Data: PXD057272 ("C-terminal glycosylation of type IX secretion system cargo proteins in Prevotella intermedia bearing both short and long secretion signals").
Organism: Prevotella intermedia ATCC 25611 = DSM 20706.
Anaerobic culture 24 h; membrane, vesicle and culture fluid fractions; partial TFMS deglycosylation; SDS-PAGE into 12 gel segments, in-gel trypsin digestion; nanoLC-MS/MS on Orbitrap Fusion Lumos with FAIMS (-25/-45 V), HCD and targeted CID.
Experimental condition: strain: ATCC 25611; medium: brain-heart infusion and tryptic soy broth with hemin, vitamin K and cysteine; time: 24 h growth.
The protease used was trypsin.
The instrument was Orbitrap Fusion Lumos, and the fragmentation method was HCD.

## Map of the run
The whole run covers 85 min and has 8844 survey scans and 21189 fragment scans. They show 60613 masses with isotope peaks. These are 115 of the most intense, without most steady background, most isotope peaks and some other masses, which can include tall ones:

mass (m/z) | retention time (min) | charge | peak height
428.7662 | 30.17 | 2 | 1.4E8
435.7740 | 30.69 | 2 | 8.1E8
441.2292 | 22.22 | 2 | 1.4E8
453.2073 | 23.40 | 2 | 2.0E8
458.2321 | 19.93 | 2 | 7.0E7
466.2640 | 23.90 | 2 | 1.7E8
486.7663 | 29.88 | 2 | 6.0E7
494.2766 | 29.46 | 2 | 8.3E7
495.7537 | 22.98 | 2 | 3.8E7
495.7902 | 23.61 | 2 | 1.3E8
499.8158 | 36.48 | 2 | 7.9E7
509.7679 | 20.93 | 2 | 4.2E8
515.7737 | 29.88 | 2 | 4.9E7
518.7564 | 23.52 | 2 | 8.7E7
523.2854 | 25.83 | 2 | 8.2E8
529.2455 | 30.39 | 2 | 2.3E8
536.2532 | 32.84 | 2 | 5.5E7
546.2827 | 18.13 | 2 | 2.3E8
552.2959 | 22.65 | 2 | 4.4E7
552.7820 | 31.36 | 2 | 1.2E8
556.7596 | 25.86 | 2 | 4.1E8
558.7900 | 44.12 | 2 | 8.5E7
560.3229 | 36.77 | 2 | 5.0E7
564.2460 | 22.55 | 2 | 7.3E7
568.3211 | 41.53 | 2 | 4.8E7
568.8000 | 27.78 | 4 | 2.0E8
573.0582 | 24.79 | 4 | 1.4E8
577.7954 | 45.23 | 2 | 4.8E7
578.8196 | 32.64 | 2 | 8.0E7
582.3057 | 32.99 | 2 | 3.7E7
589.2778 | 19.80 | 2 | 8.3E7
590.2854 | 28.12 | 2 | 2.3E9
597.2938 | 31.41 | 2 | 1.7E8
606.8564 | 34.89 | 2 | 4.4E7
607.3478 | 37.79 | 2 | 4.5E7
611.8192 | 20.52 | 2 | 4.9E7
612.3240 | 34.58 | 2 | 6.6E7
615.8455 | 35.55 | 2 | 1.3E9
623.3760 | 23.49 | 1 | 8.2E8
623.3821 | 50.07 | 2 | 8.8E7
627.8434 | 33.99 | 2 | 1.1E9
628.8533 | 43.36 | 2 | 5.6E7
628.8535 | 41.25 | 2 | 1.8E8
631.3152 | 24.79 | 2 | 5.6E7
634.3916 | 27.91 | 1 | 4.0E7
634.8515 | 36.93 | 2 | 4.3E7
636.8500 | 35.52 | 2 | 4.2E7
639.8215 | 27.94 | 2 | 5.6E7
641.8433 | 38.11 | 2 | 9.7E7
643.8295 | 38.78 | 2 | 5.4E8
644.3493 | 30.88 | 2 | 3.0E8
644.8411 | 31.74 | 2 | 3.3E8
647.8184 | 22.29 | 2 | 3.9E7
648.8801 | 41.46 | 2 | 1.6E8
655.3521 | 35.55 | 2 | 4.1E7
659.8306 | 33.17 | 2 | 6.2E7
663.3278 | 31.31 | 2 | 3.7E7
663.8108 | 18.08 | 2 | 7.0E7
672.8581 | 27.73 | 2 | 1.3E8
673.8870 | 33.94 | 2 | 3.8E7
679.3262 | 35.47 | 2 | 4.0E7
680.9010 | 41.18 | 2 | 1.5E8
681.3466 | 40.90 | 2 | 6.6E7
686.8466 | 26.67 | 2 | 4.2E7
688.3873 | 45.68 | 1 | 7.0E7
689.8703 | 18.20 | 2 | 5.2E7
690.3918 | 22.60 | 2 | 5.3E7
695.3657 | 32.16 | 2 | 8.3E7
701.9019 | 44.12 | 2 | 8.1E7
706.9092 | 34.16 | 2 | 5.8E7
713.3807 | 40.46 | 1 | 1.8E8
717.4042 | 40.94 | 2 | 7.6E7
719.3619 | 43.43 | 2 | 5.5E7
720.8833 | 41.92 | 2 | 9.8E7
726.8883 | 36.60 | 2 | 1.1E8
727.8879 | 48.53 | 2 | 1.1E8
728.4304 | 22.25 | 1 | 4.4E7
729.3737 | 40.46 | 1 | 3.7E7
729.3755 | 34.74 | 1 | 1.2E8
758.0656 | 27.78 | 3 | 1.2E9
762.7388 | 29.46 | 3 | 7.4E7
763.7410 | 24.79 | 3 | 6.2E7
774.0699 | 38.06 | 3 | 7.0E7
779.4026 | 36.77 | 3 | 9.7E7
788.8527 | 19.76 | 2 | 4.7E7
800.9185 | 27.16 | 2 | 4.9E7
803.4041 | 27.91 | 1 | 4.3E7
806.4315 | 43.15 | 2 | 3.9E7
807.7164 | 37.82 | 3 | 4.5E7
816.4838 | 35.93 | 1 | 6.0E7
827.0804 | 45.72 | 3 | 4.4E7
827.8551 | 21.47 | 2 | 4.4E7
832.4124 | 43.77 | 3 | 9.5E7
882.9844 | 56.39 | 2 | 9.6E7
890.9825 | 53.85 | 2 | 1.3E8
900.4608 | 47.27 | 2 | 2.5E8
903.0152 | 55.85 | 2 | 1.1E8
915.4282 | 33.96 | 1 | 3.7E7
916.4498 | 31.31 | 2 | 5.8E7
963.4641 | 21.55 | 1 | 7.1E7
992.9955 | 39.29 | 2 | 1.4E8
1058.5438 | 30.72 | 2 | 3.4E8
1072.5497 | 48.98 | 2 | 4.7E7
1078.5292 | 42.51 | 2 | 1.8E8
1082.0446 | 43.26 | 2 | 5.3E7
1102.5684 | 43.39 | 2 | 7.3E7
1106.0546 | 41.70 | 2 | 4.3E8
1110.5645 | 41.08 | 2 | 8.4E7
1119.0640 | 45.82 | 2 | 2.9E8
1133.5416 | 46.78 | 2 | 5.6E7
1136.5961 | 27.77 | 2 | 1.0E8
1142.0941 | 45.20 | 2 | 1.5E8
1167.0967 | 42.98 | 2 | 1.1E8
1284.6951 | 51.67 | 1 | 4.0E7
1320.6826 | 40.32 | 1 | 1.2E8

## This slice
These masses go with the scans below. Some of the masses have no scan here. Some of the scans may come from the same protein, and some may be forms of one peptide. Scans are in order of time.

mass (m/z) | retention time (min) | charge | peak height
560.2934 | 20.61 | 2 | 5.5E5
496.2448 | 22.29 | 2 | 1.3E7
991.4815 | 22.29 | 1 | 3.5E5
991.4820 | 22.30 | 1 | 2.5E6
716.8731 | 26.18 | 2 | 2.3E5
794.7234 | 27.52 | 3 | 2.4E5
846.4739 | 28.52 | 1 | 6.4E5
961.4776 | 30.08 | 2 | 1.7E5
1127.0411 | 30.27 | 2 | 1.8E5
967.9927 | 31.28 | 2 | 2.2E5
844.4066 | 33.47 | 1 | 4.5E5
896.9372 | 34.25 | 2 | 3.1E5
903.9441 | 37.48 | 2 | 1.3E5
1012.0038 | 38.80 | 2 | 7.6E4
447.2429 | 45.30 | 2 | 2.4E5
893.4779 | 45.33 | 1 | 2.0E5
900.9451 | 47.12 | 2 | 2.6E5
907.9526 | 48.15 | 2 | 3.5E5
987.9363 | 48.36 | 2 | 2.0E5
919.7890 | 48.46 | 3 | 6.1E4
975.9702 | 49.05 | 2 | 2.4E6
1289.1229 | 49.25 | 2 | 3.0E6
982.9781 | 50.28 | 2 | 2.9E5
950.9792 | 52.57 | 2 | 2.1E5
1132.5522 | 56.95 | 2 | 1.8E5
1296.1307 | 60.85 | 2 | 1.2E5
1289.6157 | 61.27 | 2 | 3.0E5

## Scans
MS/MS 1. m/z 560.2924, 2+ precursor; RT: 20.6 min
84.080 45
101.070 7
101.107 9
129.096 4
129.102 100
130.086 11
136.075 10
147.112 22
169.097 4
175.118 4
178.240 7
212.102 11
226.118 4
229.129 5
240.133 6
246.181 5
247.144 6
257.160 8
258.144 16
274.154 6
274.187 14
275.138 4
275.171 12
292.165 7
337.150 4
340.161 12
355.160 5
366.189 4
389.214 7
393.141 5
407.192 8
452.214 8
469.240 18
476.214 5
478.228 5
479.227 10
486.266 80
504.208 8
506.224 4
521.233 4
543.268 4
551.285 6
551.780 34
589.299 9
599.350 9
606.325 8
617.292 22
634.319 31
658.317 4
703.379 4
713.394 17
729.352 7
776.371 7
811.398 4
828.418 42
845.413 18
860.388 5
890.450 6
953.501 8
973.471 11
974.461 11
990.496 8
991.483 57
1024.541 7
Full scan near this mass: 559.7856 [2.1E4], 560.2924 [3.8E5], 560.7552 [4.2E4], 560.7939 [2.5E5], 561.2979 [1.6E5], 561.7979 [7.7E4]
Top candidate: KYDNLPNQK
Match probability: 99%
Protein: Uncharacterized protein (CLI71_10695, A0A246ESV2)
Marked peaks:
84.08 imm K-NH3
101.07 imm Q
101.11 a1
129.10 y1-H2O
130.09 y1-NH3
136.08 imm Y
147.11 y1
212.10 int. PN
257.16 y2-H2O
258.14 y2-NH3
274.15 b2-H2O
275.14 b2-NH3
275.17 y2
292.17 b2
340.16 int. PNQ
366.19 b6++
389.21 y3
393.14 int. YDN
407.19 b3
469.24 y4-NH3
486.27 y4
504.21 b4-NH3
506.22 int. YDNL
521.23 b4
551.29 parent-H2O++
551.78 parent-NH3++
599.35 y5
606.33 a5
617.29 b5-NH3
634.32 b5
713.39 y6
811.40 y7-NH3
828.42 y7
845.41 b7
973.47 b8
974.46 y8-NH3
991.48 y8

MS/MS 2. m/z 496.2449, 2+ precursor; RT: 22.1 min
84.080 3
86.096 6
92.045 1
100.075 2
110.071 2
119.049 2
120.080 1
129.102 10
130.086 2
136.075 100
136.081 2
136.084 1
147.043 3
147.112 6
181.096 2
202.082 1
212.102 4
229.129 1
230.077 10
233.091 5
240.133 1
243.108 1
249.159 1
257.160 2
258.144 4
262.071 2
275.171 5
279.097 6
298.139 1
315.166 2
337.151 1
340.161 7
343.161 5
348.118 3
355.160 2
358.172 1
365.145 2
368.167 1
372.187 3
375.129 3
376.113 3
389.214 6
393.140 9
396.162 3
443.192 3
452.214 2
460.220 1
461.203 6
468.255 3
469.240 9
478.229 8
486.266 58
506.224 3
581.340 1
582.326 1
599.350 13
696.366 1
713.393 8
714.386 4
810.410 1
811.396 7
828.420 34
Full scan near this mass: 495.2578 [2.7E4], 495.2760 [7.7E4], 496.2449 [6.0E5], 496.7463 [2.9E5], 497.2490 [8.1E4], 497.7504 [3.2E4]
Against scan 1, the neutral mass is about 128.10 Da lighter. Shared peaks include that scan's y1, y2, y3, y4, y5, y6 and y7. Moved by the same mass: that scan's b3 to 279.10 (b2 here), b4 to 393.14 (b3 here), b5 to 506.22 (b4 here).
Top candidate: YDNLPNQK
Match probability: 99%
Protein: Uncharacterized protein (CLI71_10695, A0A246ESV2)
Marked peaks:
84.08 imm K-NH3
86.10 imm L/I
129.10 y1-H2O
130.09 y1-NH3
136.08 imm Y
147.11 y1
202.08 int. DN-CO
212.10 int. PN
230.08 int. DN
243.11 int. NQ
257.16 y2-H2O
258.14 y2-NH3
275.17 y2
279.10 b2
340.16 int. PNQ
343.16 int. DNL
365.15 a3
372.19 y3-NH3
375.13 b3-H2O
376.11 b3-NH3
389.21 y3
393.14 b3
468.26 y4-H2O
469.24 y4-NH3
478.23 a4
486.27 y4
506.22 b4
582.33 y5-NH3
599.35 y5
696.37 y6-NH3
713.39 y6
810.41 y7-H2O
811.40 y7-NH3
828.42 y7

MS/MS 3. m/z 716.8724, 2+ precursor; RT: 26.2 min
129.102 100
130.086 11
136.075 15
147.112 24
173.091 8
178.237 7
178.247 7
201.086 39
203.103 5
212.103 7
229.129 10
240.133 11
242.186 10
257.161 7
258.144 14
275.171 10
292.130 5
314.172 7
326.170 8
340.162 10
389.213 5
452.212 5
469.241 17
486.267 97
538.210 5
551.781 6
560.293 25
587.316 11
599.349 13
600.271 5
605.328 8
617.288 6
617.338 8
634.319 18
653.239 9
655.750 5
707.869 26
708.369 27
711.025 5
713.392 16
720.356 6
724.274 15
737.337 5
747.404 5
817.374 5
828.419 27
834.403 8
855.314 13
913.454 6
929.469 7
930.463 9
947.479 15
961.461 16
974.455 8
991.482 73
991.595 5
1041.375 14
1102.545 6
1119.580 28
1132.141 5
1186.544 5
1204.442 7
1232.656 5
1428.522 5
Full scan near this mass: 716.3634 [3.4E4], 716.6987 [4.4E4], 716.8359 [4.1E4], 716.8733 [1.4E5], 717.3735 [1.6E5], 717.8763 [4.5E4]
Compared with scan 1, the neutral mass is about 313.16 Da heavier. Shared peaks include scan 1's y1, y2, y3, y4, y5, y6, y7 and y8. Moved by the same mass: that scan's b2 to 605.33 (b5 here), b3 to 720.36 (b6 here), b4 to 834.40 (b7 here), b5 to 947.48 (b8 here).
Top candidate: EAIKYDNLPNQK
Match probability: 99%
Protein: Uncharacterized protein (CLI71_10695, A0A246ESV2)
Marked peaks:
129.10 y1-H2O
130.09 y1-NH3
136.08 imm Y
147.11 y1
173.09 a2
201.09 b2
212.10 int. PN
242.19 int. IK
257.16 y2-H2O
258.14 y2-NH3
275.17 y2
314.17 b3
340.16 int. PNQ
389.21 y3
469.24 y4-NH3
486.27 y4
551.78 y9-NH3++
560.29 y9++
587.32 b5-H2O
599.35 y5
605.33 b5
707.87 parent-H2O++
708.37 parent-H2O++ 13C
713.39 y6
720.36 b6
817.37 b7-NH3
828.42 y7
834.40 b7
929.47 b8-H2O
930.46 b8-NH3
947.48 b8
974.46 y8-NH3
991.48 y8
1102.55 y9-NH3
1119.58 y9
1232.66 y10

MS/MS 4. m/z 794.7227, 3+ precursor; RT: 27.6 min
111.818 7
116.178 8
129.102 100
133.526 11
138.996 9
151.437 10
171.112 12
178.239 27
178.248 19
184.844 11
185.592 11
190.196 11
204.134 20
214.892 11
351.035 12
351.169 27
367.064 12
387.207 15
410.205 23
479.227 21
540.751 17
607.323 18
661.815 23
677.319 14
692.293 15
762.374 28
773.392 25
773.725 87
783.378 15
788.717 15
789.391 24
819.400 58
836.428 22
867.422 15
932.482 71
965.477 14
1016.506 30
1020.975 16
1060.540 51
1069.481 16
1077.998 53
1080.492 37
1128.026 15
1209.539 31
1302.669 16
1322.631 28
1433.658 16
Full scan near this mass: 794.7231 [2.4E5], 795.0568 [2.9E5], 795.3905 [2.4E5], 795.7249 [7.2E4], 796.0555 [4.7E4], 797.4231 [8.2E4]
Top candidate: KVNYEQGIQLEN[Deamidated]ETQKQM[Oxidation]GK
Match probability: 98%
Protein: Uncharacterized protein (CLI71_10695, A0A246ESV2)
Marked peaks:
129.10 y1-H2O
171.11 int. GI
204.13 y2
351.17 y3
410.21 b7++
479.23 y4
540.75 y9++
607.32 y5
661.82 y11++
762.37 b6
773.39 parent-CH4SO+++
788.72 parent-H2O+++
819.40 b7
836.43 y7
932.48 b8
965.48 y8
1016.51 b17++
1020.98 y17++
1060.54 b9
1069.48 y18-NH3++
1078.00 y18++
1080.49 y9
1209.54 y10
1302.67 b11
1322.63 y11
1433.66 y12-NH3

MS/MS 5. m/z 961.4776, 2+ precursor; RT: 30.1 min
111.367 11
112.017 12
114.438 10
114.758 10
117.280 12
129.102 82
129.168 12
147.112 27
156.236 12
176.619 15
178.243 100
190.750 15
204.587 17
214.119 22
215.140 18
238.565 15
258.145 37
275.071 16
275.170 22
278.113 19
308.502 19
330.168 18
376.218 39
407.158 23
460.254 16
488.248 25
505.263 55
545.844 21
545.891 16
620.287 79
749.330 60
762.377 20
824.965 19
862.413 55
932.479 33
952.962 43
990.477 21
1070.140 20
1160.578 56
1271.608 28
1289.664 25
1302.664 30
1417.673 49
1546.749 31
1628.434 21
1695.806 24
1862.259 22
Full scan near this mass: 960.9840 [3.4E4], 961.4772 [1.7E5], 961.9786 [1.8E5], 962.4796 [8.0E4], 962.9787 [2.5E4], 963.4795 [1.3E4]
Compared with scan 4, the neutral mass is about 460.21 Da lighter. Shared peaks include that scan's b6, b8 and b11. Shifted by that mass: scan 4's y5 to 147.11 (y1 here), y7 to 376.22 (y3 here), y8 to 505.26 (y4 here), y9 to 620.29 (y5 here), y10 to 749.33 (y6 here).
Top candidate: KVNYEQGIQLEN[Deamidated]ETQK
Match probability: 99%
Protein: Uncharacterized protein (CLI71_10695, A0A246ESV2)
Marked peaks:
129.10 y1-H2O
147.11 y1
214.12 int. VN
258.15 y2-NH3
275.17 y2
278.11 int. NY
376.22 y3
407.16 int. NYE
488.25 b4-NH3
505.26 y4
620.29 y5
749.33 y6
762.38 b6
862.41 y7
932.48 b8
952.96 parent-NH3++
990.48 y8
1160.58 y10
1271.61 y11-NH3
1302.66 b11
1546.75 b13

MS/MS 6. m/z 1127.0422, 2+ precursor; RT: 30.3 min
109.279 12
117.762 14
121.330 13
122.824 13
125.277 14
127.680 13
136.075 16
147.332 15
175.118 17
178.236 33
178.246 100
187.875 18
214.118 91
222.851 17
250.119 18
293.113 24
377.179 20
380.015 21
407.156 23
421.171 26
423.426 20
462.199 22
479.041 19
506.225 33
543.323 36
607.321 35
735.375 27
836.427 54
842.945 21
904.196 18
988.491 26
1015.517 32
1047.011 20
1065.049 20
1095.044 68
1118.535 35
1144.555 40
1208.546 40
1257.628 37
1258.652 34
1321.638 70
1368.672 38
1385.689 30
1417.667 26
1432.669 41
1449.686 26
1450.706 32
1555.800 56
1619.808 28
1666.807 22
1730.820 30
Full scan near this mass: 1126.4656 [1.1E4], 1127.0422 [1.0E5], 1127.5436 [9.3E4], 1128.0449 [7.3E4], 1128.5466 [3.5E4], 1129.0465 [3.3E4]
Top candidate: VNYEQGIQLENETQKQM[Oxidation]GK
Match probability: 99%
Protein: Uncharacterized protein (CLI71_10695, A0A246ESV2)
Marked peaks:
136.08 imm Y
214.12 b2
377.18 b3
407.16 int. NYE
421.17 int. YEQ
462.20 y4-NH3
506.23 b4
543.32 y5-CH4SO
607.32 y5
735.38 y6
836.43 y7
1015.52 y9-CH4SO
1095.04 parent-CH4SO++
1118.54 parent-NH3++
1144.56 y10-CH4SO
1208.55 y10
1321.64 y11
1385.69 y12-CH4SO
1417.67 b12
1432.67 y12-NH3
1449.69 y12
1555.80 y14-CH4SO
1619.81 y14
1730.82 y15-NH3

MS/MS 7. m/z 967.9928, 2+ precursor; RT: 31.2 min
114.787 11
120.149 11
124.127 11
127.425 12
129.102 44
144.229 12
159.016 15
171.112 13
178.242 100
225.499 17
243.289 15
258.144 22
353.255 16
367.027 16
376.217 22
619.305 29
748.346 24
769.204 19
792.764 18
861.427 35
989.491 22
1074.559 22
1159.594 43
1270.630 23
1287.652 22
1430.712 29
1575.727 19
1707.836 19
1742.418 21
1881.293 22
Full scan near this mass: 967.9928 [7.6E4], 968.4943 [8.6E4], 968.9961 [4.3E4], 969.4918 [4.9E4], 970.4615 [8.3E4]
Top candidate: KVNYE[Methyl]QGIQLENETQK
Match probability: 90%
Protein: Uncharacterized protein (CLI71_10695, A0A246ESV2)
Marked peaks:
129.10 y1-H2O
171.11 int. GI
258.14 y2-NH3
376.22 y3
619.31 y5
748.35 y6
861.43 y7
989.49 y8
1074.56 b9
1159.59 y10
1270.63 y11-NH3
1287.65 y11
1430.71 b12
1707.84 y14

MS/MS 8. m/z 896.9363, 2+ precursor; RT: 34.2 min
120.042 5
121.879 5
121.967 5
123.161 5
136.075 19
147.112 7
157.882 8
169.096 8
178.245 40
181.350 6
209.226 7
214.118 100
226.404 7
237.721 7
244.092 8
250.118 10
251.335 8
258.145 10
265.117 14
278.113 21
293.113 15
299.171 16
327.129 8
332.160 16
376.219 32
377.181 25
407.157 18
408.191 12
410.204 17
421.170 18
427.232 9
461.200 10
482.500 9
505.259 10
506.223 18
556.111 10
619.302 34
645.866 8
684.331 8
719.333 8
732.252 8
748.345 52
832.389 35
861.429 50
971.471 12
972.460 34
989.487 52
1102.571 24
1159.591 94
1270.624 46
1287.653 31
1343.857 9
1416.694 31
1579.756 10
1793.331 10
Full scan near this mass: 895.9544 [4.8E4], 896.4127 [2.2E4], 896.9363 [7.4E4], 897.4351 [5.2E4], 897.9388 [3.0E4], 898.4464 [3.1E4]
Compared with scan 5, the neutral mass is about 129.08 Da lighter. Shared peaks include scan 5's y1, y3 and y4.
Top candidate: VNYEQGIQLENETQK
Match probability: 99%
Protein: Uncharacterized protein (CLI71_10695, A0A246ESV2)
Marked peaks:
136.08 imm Y
147.11 y1
214.12 b2
244.09 int. EN
250.12 int. NY-CO
258.15 y2-NH3
265.12 int. YE-CO
278.11 int. NY
293.11 int. YE
299.17 int. QGI
376.22 y3
377.18 b3
407.16 int. NYE
421.17 int. YEQ
427.23 int. QGIQ
505.26 y4
506.22 b4
619.30 y5
748.35 y6
861.43 y7
971.47 y8-H2O
972.46 y8-NH3
989.49 y8
1102.57 y9
1159.59 y10
1287.65 y11
1416.69 y12
1579.76 y13

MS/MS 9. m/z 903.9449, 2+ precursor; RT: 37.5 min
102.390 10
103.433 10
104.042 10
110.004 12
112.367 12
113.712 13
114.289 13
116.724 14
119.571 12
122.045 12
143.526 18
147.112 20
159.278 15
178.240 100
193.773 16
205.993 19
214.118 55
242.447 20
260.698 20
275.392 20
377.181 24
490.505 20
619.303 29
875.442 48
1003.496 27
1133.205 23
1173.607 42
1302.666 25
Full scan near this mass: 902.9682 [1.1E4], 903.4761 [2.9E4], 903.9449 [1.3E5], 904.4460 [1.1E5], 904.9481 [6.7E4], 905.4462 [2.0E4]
Compared with scan 8, the neutral mass is about 14.02 Da heavier. The peaks in common include scan 8's b2, b3, y1 and y5. Shifted by that mass: that scan's y7 to 875.44, y8 to 1003.50, y10 to 1173.61.
Top candidate: VNYEQGIQLE[Methyl]NETQK
Match probability: 85%
Close rivals: none of these - 15%
Protein: Uncharacterized protein (CLI71_10695, A0A246ESV2)
Marked peaks:
147.11 y1
214.12 b2
377.18 b3
619.30 y5
875.44 y7
1003.50 y8
1173.61 y10

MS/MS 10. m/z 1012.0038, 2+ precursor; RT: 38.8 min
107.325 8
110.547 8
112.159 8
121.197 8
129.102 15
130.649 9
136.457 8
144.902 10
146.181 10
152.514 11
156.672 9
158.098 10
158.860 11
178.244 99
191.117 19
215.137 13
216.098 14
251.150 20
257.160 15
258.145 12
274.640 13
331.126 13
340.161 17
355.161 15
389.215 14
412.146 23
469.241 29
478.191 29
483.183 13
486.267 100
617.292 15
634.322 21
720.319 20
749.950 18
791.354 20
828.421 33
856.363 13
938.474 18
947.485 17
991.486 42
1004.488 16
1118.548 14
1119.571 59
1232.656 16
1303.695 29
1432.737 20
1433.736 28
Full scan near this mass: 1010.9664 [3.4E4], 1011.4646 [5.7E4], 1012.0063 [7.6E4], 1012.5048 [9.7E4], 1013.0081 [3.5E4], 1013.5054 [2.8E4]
Relative to scan 3, the neutral mass is about 590.26 Da heavier. Shared peaks include scan 3's y3, y4, y7, y8, y9 and y10. Moved by the same mass: scan 3's b2 to 791.35 (b8 here).
Top candidate: AFDSGIEAIKYDNLPNQK
Match probability: 99%
Protein: Uncharacterized protein (CLI71_10695, A0A246ESV2)
Marked peaks:
129.10 y1-H2O
191.12 a2
257.16 y2-H2O
258.15 y2-NH3
340.16 int. PNQ
389.22 y3
469.24 y4-NH3
478.19 b5
486.27 y4
720.32 b7
791.35 b8
828.42 y7
991.49 y8
1119.57 y9
1232.66 y10
1303.70 y11
1432.74 y12
1433.74 y12 13C

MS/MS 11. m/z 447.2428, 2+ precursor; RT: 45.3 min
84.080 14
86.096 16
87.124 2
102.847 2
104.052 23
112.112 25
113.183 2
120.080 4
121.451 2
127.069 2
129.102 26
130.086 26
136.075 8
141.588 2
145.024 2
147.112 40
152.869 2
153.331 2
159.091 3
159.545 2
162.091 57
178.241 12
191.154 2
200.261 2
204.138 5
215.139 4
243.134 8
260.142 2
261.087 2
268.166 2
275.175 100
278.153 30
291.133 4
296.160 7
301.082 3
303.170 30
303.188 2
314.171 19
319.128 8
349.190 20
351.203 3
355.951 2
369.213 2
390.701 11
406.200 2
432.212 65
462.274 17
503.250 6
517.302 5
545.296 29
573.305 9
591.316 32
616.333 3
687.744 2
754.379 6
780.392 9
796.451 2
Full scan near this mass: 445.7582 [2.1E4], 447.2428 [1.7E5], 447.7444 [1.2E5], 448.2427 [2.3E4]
Top candidate: [Delta:H(2)C(2)]-LYELAMK
Match probability: 90%
Protein: Uncharacterized protein (CLI71_10695, A0A246ESV2)
Marked peaks:
84.08 imm K-NH3
86.10 imm L/I
104.05 imm M
112.11 a1
129.10 y1-H2O
130.09 y1-NH3
136.08 imm Y
147.11 y1
215.14 int. EL-CO
243.13 int. EL
260.14 y2-H2O
275.18 a2
278.15 y2
296.16 y5++
303.17 b2
314.17 int. ELA
349.19 y3
406.20 int. YEL
432.21 b3
462.27 y4
517.30 a4
545.30 b4
573.31 y5-H2O
591.32 y5
616.33 b5
754.38 y6

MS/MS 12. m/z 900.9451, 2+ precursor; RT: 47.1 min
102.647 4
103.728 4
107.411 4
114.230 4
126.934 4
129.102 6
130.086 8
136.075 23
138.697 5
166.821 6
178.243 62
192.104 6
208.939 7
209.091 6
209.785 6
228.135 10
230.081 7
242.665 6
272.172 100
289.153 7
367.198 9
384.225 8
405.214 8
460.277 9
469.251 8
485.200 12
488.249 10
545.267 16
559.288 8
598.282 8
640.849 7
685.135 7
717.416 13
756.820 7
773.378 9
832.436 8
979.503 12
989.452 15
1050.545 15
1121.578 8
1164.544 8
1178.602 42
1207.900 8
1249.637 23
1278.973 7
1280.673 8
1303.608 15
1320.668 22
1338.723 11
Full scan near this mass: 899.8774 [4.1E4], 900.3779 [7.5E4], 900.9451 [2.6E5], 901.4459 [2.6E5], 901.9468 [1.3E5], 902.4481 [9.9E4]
Top candidate: GLYM[Oxidation]AAGAAFDSGIEAIK
Match probability: 99%
Protein: Uncharacterized protein (CLI71_10695, A0A246ESV2)
Marked peaks:
129.10 y1-H2O
130.09 y1-NH3
136.08 imm Y
460.28 y4
488.25 b5-CH4SO
559.29 b6-CH4SO
717.42 y7
832.44 y8
979.50 y9
1050.55 y10
1121.58 y11
1178.60 y12
1249.64 y13
1320.67 y14
Looks chimeric with: VGLNISNITDIDGTDPR [z=2] - y2 272.17, b4 384.23, y5 545.27, y7 773.38, y9 989.45, y12 1303.61

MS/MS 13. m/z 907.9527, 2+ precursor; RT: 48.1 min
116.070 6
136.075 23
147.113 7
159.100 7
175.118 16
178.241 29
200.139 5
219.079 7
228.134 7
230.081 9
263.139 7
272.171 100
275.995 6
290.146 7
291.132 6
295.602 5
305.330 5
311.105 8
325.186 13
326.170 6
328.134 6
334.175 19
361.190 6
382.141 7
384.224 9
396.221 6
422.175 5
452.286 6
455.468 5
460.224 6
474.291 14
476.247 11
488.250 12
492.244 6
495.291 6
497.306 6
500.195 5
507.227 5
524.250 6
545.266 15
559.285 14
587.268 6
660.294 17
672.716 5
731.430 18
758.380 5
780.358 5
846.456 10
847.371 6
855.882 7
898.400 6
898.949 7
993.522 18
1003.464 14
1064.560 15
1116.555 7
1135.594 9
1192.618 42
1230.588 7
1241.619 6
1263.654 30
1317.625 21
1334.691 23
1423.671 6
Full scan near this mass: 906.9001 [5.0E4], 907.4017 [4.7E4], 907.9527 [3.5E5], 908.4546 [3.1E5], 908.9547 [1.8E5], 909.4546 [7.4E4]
Compared with scan 12, the neutral mass is about 14.02 Da heavier. Shifted by that mass: scan 12's y4 to 474.29, y7 to 731.43, y8 to 846.46, y9 to 993.52, y10 to 1064.56.
Top candidate: GLYM[Oxidation]AAGAAFDSGIE[Methyl]AIK
Match probability: 85%
Close rivals: none of these - 15%
Protein: Uncharacterized protein (CLI71_10695, A0A246ESV2)
Marked peaks:
136.08 imm Y
147.11 y1
334.18 b3
382.14 int. YM[Oxidation]A
474.29 y4
488.25 b5-CH4SO
559.29 b6-CH4SO
731.43 y7
758.38 b9-CH4SO
846.46 y8
898.95 parent-H2O++
993.52 y9
1064.56 y10
1135.59 y11
1192.62 y12
1263.65 y13
1334.69 y14

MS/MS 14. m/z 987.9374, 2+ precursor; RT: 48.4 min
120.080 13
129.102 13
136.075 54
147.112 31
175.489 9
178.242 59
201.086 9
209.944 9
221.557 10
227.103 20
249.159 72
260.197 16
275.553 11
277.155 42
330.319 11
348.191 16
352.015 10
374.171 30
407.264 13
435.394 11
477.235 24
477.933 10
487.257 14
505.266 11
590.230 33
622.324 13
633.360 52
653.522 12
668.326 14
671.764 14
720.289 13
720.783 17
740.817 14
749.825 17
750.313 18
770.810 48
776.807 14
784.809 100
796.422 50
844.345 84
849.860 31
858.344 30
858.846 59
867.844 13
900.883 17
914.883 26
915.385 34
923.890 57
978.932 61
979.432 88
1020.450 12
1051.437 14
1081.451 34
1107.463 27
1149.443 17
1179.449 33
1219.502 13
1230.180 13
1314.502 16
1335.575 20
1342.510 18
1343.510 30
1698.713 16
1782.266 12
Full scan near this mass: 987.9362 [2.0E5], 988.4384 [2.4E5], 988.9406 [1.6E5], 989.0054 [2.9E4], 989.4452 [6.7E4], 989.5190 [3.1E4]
Top candidate: YLAEYVESADYPEFIK plus a calcium ion in place of two protons (+37.947 Da), site not determined
Match probability: 90%
Protein: Uncharacterized protein (CLI71_10695, A0A246ESV2)
Marked peaks:
120.08 imm F
129.10 y1-H2O
136.08 imm Y
147.11 y1
201.09 int. AE
227.10 int. PE
249.16 a2
260.20 y2
277.16 b2
348.19 b3
374.17 int. PEF
407.26 y3
477.24 b4
487.26 int. PEFI
633.36 y5
740.82 y12-H2O++
749.83 y12++
796.42 y6
849.86 y14++
978.93 parent-H2O++
979.43 parent-NH3++
1107.46 y9
1179.45 b10
1335.58 y11
1342.51 b11
1698.71 y14

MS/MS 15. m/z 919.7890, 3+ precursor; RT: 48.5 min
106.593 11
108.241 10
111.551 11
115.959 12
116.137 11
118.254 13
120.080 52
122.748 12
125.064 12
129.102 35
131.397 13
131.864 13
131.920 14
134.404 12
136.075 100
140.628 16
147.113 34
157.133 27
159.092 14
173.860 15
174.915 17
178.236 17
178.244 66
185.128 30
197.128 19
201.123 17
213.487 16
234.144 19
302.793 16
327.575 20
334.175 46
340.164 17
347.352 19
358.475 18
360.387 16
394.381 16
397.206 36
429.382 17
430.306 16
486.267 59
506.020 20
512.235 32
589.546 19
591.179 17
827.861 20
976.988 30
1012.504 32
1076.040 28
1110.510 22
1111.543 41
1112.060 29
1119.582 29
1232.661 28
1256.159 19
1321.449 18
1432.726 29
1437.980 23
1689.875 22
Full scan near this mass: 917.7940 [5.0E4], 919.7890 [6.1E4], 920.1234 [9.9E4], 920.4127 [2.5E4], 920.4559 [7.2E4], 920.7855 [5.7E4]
Compared with scan 10, this peptide measures about 734.35 Da heavier. Recurring here: that scan's y4, y9 and y10.
Top candidate: GLYMAAGAAFDSGIEAIKYDNLPNQK
Match probability: 90%
Protein: Uncharacterized protein (CLI71_10695, A0A246ESV2)
Marked peaks:
120.08 imm F
129.10 y1-H2O
136.08 imm Y
147.11 y1
334.18 b3
340.16 int. PNQ
486.27 y4
1076.04 y20++
1119.58 y9
1232.66 y10
1689.88 y15

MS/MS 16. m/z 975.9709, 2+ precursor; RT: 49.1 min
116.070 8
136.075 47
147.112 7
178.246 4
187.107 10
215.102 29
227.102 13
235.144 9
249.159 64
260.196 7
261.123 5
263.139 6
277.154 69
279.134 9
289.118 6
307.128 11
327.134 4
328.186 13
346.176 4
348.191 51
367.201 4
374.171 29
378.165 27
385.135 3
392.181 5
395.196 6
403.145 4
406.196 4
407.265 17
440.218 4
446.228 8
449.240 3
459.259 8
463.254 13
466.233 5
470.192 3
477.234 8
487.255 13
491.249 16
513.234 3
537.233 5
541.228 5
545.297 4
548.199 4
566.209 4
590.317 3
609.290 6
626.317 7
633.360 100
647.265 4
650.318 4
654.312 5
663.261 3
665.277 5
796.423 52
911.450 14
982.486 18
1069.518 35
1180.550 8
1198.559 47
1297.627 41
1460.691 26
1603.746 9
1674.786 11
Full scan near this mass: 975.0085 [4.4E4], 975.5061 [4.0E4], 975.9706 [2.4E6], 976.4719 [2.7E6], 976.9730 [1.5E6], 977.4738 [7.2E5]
Relative to scan 14, this peptide measures about 23.93 Da lighter. The peaks in common include scan 14's b2, b3, y1, y2, y3, y5 and y6. Moved by the same mass: that scan's y14 to 1674.79.
Top candidate: YLAE[Methyl]YVESADYPEFIK
Match probability: 90%
Protein: Uncharacterized protein (CLI71_10695, A0A246ESV2)
Marked peaks:
136.08 imm Y
147.11 y1
187.11 int. AE[Methyl]-CO
215.10 int. AE[Methyl]
227.10 int. PE
235.14 int. YV-CO
249.16 a2
260.20 y2
261.12 int. YP
263.14 int. YV
277.15 b2
279.13 int. E[Methyl]Y-CO
289.12 int. E[Methyl]Y-H2O
307.13 int. E[Methyl]Y
328.19 int. LAE[Methyl]
348.19 b3
374.17 int. PEF
378.17 int. AE[Methyl]Y
392.18 int. YVE
403.15 int. ESAD
406.20 int. E[Methyl]YV
407.27 y3
463.25 a4
477.23 int. AE[Methyl]YV
487.26 int. PEFI
491.25 b4
537.23 int. YPEF
626.32 a5
633.36 y5
654.31 b5
796.42 y6
911.45 y7
982.49 y8
1069.52 y9
1180.55 y10-H2O
1198.56 y10
1297.63 y11
1460.69 y12
1603.75 y13
1674.79 y14

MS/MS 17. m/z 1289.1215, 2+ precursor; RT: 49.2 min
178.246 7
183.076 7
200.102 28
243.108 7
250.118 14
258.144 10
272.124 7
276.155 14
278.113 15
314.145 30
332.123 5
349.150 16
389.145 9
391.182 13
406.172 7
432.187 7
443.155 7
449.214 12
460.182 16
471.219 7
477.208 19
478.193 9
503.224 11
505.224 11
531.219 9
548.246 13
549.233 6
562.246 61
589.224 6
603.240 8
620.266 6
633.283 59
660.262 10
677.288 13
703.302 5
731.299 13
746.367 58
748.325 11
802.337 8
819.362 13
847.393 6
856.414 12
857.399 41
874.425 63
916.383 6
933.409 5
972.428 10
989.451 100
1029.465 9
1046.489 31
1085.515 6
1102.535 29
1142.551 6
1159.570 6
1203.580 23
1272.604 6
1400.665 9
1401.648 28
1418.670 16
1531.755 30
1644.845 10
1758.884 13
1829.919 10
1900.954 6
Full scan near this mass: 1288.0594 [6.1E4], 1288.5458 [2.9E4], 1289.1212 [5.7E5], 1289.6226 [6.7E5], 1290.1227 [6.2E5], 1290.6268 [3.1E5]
Top candidate: AQNYAEAANLLQSTLDQLAGNDEK
Match probability: 99%
Protein: Uncharacterized protein (CLI71_10695, A0A246ESV2)
Marked peaks:
183.08 b2-NH3
200.10 b2
243.11 int. QN
250.12 int. NY-CO
258.14 y2-H2O
272.12 int. AEA
276.16 y2
278.11 int. NY
314.15 b3
349.15 int. NYA
391.18 y3
406.17 int. QNY
449.21 a4
460.18 b4-NH3
477.21 b4
478.19 int. NYAE
505.22 y4
531.22 b5-NH3
548.25 b5
562.25 y5
633.28 y6
660.26 b6-NH3
677.29 b6
731.30 b7-NH3
746.37 y7
748.33 b7
802.34 b8-NH3
819.36 b8
856.41 y8-H2O
857.40 y8-NH3
874.43 y8
916.38 b9-NH3
933.41 b9
972.43 y9-NH3
989.45 y9
1029.47 b10-NH3
1046.49 b10
1085.52 y10-NH3
1102.54 y10
1142.55 b11-NH3
1159.57 b11
1203.58 y11
1272.60 y12-H2O
1400.67 y13-H2O
1401.65 y13-NH3
1418.67 y13
1531.76 y14
1644.85 y15
1758.88 y16
1829.92 y17
1900.95 y18

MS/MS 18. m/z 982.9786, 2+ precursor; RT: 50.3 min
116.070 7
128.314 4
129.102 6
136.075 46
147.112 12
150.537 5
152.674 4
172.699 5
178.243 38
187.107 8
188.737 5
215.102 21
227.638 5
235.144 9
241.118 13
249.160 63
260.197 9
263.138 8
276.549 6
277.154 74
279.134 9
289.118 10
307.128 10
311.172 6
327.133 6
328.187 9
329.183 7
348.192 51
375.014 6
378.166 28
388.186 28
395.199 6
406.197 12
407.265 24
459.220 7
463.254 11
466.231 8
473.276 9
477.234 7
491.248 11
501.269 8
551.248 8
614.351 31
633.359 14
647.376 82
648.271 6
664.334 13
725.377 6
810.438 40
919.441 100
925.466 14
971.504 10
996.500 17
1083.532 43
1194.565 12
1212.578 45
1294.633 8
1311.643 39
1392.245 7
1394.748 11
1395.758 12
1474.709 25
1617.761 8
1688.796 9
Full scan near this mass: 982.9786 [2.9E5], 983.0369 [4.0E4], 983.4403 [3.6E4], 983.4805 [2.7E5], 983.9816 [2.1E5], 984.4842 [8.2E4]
Against scan 16, this peptide measures about 14.02 Da heavier. The peaks in common include scan 16's b2, b3, b4, y1, y2 and y3. Shifted by that mass: scan 16's y5 to 647.38, y6 to 810.44, y7 to 925.47, y8 to 996.50, y9 to 1083.53.
Top candidate: YLAE[Methyl]YVESADYPE[Methyl]FIK
Match probability: 90%
Protein: Uncharacterized protein (CLI71_10695, A0A246ESV2)
Marked peaks:
129.10 y1-H2O
136.08 imm Y
147.11 y1
187.11 int. AE[Methyl]-CO
215.10 int. AE[Methyl]
235.14 int. YV-CO
241.12 int. PE[Methyl]
249.16 a2
260.20 y2
263.14 int. YV
277.15 b2
279.13 int. E[Methyl]Y-CO
289.12 int. E[Methyl]Y-H2O
307.13 int. E[Methyl]Y
328.19 int. LAE[Methyl]
348.19 b3
378.17 int. AE[Methyl]Y
388.19 int. PE[Methyl]F
406.20 int. E[Methyl]YV
407.27 y3
463.25 a4
477.23 int. AE[Methyl]YV
491.25 b4
501.27 int. PE[Methyl]FI
551.25 int. YPE[Methyl]F
647.38 y5
810.44 y6
925.47 y7
996.50 y8
1083.53 y9
1194.57 y10-H2O
1212.58 y10
1311.64 y11
1474.71 y12
1617.76 y13
1688.80 y14

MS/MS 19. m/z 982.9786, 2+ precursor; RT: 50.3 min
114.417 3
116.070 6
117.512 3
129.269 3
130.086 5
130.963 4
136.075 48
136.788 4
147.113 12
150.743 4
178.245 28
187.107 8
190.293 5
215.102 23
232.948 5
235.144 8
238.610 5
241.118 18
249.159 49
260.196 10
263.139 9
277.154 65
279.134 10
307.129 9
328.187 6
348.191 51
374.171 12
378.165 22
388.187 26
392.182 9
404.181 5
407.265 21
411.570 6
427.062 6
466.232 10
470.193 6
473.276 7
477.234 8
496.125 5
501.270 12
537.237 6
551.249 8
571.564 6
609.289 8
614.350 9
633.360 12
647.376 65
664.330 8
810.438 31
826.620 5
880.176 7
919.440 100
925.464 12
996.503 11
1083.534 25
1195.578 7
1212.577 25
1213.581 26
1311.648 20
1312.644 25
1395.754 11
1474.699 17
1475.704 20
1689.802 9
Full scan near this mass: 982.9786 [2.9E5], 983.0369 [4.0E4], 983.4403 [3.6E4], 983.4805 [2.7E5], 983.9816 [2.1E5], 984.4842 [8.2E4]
The same precursor as scan 18 and at about the same time. The peaks in common include scan 18's y5, y6, y7, y8, y9, y10, y11 and y12.
Top candidate: YLAE[Methyl]YVESADYPE[Methyl]FIK
Match probability: 85%
Close rivals: none of these - 15%
Protein: Uncharacterized protein (CLI71_10695, A0A246ESV2)
Marked peaks:
130.09 y1-NH3
136.08 imm Y
147.11 y1
187.11 int. AE[Methyl]-CO
215.10 int. AE[Methyl]
235.14 int. YV-CO
241.12 int. PE[Methyl]
249.16 a2
260.20 y2
263.14 int. YV
277.15 b2
279.13 int. E[Methyl]Y-CO
307.13 int. E[Methyl]Y
328.19 int. LAE[Methyl]
348.19 b3
374.17 int. YVE-H2O
378.17 int. AE[Methyl]Y
388.19 int. PE[Methyl]F
392.18 int. YVE
404.18 int. YPE[Methyl]
407.27 y3
477.23 int. AE[Methyl]YV
501.27 int. PE[Methyl]FI
551.25 int. YPE[Methyl]F
647.38 y5
810.44 y6
925.46 y7
996.50 y8
1083.53 y9
1212.58 y10
1213.58 y10 13C
1311.65 y11
1312.64 y11 13C
1474.70 y12
1475.70 y12 13C

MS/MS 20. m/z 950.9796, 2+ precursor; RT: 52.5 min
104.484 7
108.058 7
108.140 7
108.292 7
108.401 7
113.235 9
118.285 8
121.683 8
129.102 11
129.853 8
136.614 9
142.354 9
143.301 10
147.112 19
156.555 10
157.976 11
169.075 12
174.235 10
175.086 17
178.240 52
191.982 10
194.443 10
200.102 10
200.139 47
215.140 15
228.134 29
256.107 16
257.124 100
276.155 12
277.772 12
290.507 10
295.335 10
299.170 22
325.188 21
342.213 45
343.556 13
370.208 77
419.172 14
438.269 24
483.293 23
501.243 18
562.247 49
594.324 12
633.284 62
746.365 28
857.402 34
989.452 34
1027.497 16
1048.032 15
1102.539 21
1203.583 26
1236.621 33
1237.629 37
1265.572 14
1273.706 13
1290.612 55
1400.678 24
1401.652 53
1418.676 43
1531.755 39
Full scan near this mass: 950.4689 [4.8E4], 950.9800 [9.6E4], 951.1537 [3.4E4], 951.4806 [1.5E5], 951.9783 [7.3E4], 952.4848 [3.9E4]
Relative to scan 17, the neutral mass is about 676.28 Da lighter. The peaks in common include scan 17's y5, y6, y7, y9, y10, y11, y13 and y14. Moved by the same mass: that scan's b9 to 257.12 (b3 here), b10 to 370.21 (b4 here), b11 to 483.29 (b5 here).
Top candidate: AANLLQSTLDQLAGNDEK
Match probability: 99%
Protein: Uncharacterized protein (CLI71_10695, A0A246ESV2)
Marked peaks:
129.10 y1-H2O
147.11 y1
200.14 int. NL-CO
215.14 int. TL
228.13 int. NL
257.12 b3
276.16 y2
299.17 int. ANL
342.21 a4
370.21 b4
483.29 b5
562.25 y5
594.32 b6-NH3
633.28 y6
746.37 y7
857.40 y8-NH3
989.45 y9
1102.54 y10
1203.58 y11
1290.61 y12
1400.68 y13-H2O
1401.65 y13-NH3
1418.68 y13
1531.76 y14

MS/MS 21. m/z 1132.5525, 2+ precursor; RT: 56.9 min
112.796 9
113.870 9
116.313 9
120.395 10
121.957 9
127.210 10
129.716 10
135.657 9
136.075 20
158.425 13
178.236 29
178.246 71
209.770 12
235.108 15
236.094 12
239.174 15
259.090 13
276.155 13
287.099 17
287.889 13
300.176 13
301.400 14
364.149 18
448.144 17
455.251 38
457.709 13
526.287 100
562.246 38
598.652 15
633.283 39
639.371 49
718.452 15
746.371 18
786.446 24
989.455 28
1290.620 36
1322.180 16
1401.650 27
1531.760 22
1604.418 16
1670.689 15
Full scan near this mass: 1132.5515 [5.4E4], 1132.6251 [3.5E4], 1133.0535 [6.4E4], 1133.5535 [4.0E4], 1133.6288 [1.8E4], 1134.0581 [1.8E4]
Against scan 17, this peptide measures about 313.14 Da lighter. Shared peaks include that scan's y2, y5, y6, y7, y9 and y14. Shifted by that mass: that scan's b5 to 235.11 (b2 here), b6 to 364.15 (b3 here).
Top candidate: YAEAANLLQSTLDQLAGNDEK
Match probability: 90%
Protein: Uncharacterized protein (CLI71_10695, A0A246ESV2)
Marked peaks:
136.08 imm Y
235.11 b2
276.16 y2
287.10 int. GND
364.15 b3
562.25 y5
633.28 y6
746.37 y7
989.46 y9
1290.62 y12
1401.65 y13-NH3
1531.76 y14

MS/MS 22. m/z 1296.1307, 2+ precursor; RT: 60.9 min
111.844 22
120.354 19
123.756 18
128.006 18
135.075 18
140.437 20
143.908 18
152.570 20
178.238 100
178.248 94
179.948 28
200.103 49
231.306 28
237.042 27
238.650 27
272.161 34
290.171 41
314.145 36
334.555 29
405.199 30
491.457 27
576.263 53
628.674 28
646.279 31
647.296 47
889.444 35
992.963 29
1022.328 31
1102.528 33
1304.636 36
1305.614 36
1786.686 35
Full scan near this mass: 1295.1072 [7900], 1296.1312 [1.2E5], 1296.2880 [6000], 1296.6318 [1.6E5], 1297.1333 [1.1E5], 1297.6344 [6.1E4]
Top candidate: AQNYAEAANLLQSTLDQLAGNDE[Methyl]K
Match probability: 40%
Close rivals: none of these - 60%
Protein: Uncharacterized protein (CLI71_10695, A0A246ESV2), if the peptide is right
Marked peaks:
200.10 b2
272.16 y2-H2O
290.17 y2
314.15 b3
405.20 y3
576.26 y5
647.30 y6
1304.64 y12

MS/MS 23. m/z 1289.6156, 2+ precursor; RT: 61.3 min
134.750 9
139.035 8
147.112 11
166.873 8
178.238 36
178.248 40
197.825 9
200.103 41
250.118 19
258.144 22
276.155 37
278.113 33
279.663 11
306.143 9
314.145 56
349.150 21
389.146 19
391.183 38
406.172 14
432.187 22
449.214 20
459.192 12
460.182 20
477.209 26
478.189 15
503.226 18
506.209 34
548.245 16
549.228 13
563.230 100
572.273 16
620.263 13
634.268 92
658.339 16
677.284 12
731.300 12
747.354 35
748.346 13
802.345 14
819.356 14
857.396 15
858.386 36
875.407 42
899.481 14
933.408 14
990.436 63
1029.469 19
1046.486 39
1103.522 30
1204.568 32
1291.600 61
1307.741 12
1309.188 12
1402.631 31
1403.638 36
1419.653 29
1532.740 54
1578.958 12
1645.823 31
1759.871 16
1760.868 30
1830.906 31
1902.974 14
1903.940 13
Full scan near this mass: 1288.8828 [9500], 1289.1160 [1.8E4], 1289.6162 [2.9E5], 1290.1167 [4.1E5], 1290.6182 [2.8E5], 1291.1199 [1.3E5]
Against scan 17, the neutral mass is about 0.99 Da heavier. The peaks in common include that scan's b4, b5, b6, b8, b9, b10, y2 and y3. Moved by the same mass: that scan's y4 to 506.21, y5 to 563.23, y6 to 634.27, y7 to 747.35, y8 to 875.41.
Top candidate: AQNYAEAANLLQSTLDQLAGN[Deamidated]DEK
Match probability: 99%
Protein: Uncharacterized protein (CLI71_10695, A0A246ESV2)
Marked peaks:
147.11 y1
200.10 b2
250.12 int. NY-CO
258.14 y2-H2O
276.16 y2
278.11 int. NY
314.15 b3
349.15 int. NYA
391.18 y3
406.17 int. QNY
449.21 a4
460.18 b4-NH3
477.21 b4
478.19 int. NYAE
506.21 y4
548.25 b5
563.23 y5
634.27 y6
677.28 b6
731.30 b7-NH3
747.35 y7
819.36 b8
857.40 y8-H2O
858.39 y8-NH3
875.41 y8
933.41 b9
990.44 y9
1029.47 b10-NH3
1046.49 b10
1103.52 y10
1204.57 y11
1291.60 y12
1402.63 y13-NH3
1403.64 y13-NH3 13C
1419.65 y13
1532.74 y14
1645.82 y15
1759.87 y16
1760.87 y16 13C
1830.91 y17

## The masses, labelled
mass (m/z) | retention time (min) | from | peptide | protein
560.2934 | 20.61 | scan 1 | KYDNLPNQK | Uncharacterized protein (A0A246ESV2)
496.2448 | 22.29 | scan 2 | YDNLPNQK | Uncharacterized protein (A0A246ESV2)
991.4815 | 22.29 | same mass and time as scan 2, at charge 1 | YDNLPNQK | Uncharacterized protein (A0A246ESV2)
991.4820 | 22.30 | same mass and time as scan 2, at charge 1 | YDNLPNQK | Uncharacterized protein (A0A246ESV2)
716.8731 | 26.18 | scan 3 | EAIKYDNLPNQK | Uncharacterized protein (A0A246ESV2)
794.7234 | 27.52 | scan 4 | KVNYEQGIQLEN[Deamidated]ETQKQM[Oxidation]GK | Uncharacterized protein (A0A246ESV2)
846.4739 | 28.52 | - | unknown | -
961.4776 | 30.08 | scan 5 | KVNYEQGIQLEN[Deamidated]ETQK | Uncharacterized protein (A0A246ESV2)
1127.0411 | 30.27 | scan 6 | VNYEQGIQLENETQKQM[Oxidation]GK | Uncharacterized protein (A0A246ESV2)
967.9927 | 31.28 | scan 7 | KVNYE[Methyl]QGIQLENETQK | Uncharacterized protein (A0A246ESV2)
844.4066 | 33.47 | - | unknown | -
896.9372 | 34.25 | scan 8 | VNYEQGIQLENETQK | Uncharacterized protein (A0A246ESV2)
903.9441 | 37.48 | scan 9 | VNYEQGIQLE[Methyl]NETQK | Uncharacterized protein (A0A246ESV2)
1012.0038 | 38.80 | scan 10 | AFDSGIEAIKYDNLPNQK | Uncharacterized protein (A0A246ESV2)
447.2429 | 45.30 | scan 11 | [Delta:H(2)C(2)]-LYELAMK | Uncharacterized protein (A0A246ESV2)
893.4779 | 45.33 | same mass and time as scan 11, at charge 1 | [Delta:H(2)C(2)]-LYELAMK | Uncharacterized protein (A0A246ESV2)
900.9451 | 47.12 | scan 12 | GLYM[Oxidation]AAGAAFDSGIEAIK | Uncharacterized protein (A0A246ESV2)
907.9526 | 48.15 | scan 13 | GLYM[Oxidation]AAGAAFDSGIE[Methyl]AIK | Uncharacterized protein (A0A246ESV2)
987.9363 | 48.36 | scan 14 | YLAEYVESADYPEFIK with a calcium ion in place of two protons (+37.947 Da) (unlocalised) | Uncharacterized protein (A0A246ESV2)
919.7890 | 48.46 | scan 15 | GLYMAAGAAFDSGIEAIKYDNLPNQK | Uncharacterized protein (A0A246ESV2)
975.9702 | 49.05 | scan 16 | YLAE[Methyl]YVESADYPEFIK | Uncharacterized protein (A0A246ESV2)
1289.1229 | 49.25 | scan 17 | AQNYAEAANLLQSTLDQLAGNDEK | Uncharacterized protein (A0A246ESV2)
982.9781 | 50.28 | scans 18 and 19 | YLAE[Methyl]YVESADYPE[Methyl]FIK | Uncharacterized protein (A0A246ESV2)
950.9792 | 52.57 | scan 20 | AANLLQSTLDQLAGNDEK | Uncharacterized protein (A0A246ESV2)
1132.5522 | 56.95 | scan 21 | YAEAANLLQSTLDQLAGNDEK | Uncharacterized protein (A0A246ESV2)
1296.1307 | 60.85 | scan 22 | AQNYAEAANLLQSTLDQLAGNDE[Methyl]K (only a guess) | Uncharacterized protein (A0A246ESV2), if the peptide is right
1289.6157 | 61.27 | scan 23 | AQNYAEAANLLQSTLDQLAGN[Deamidated]DEK | Uncharacterized protein (A0A246ESV2)

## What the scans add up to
- Scans 1, 2, 3, 4, 5, 6, 7, 8, 9, 10, 11, 12, 13, 14, 15, 16, 17, 18, 19, 20, 21 and 23: 15 peptides of Uncharacterized protein (CLI71_10695, A0A246ESV2). These scans cover residues 31-54, 61-87, 97-122 and 161-176 of its 417 residues. Scan 22 may belong here too.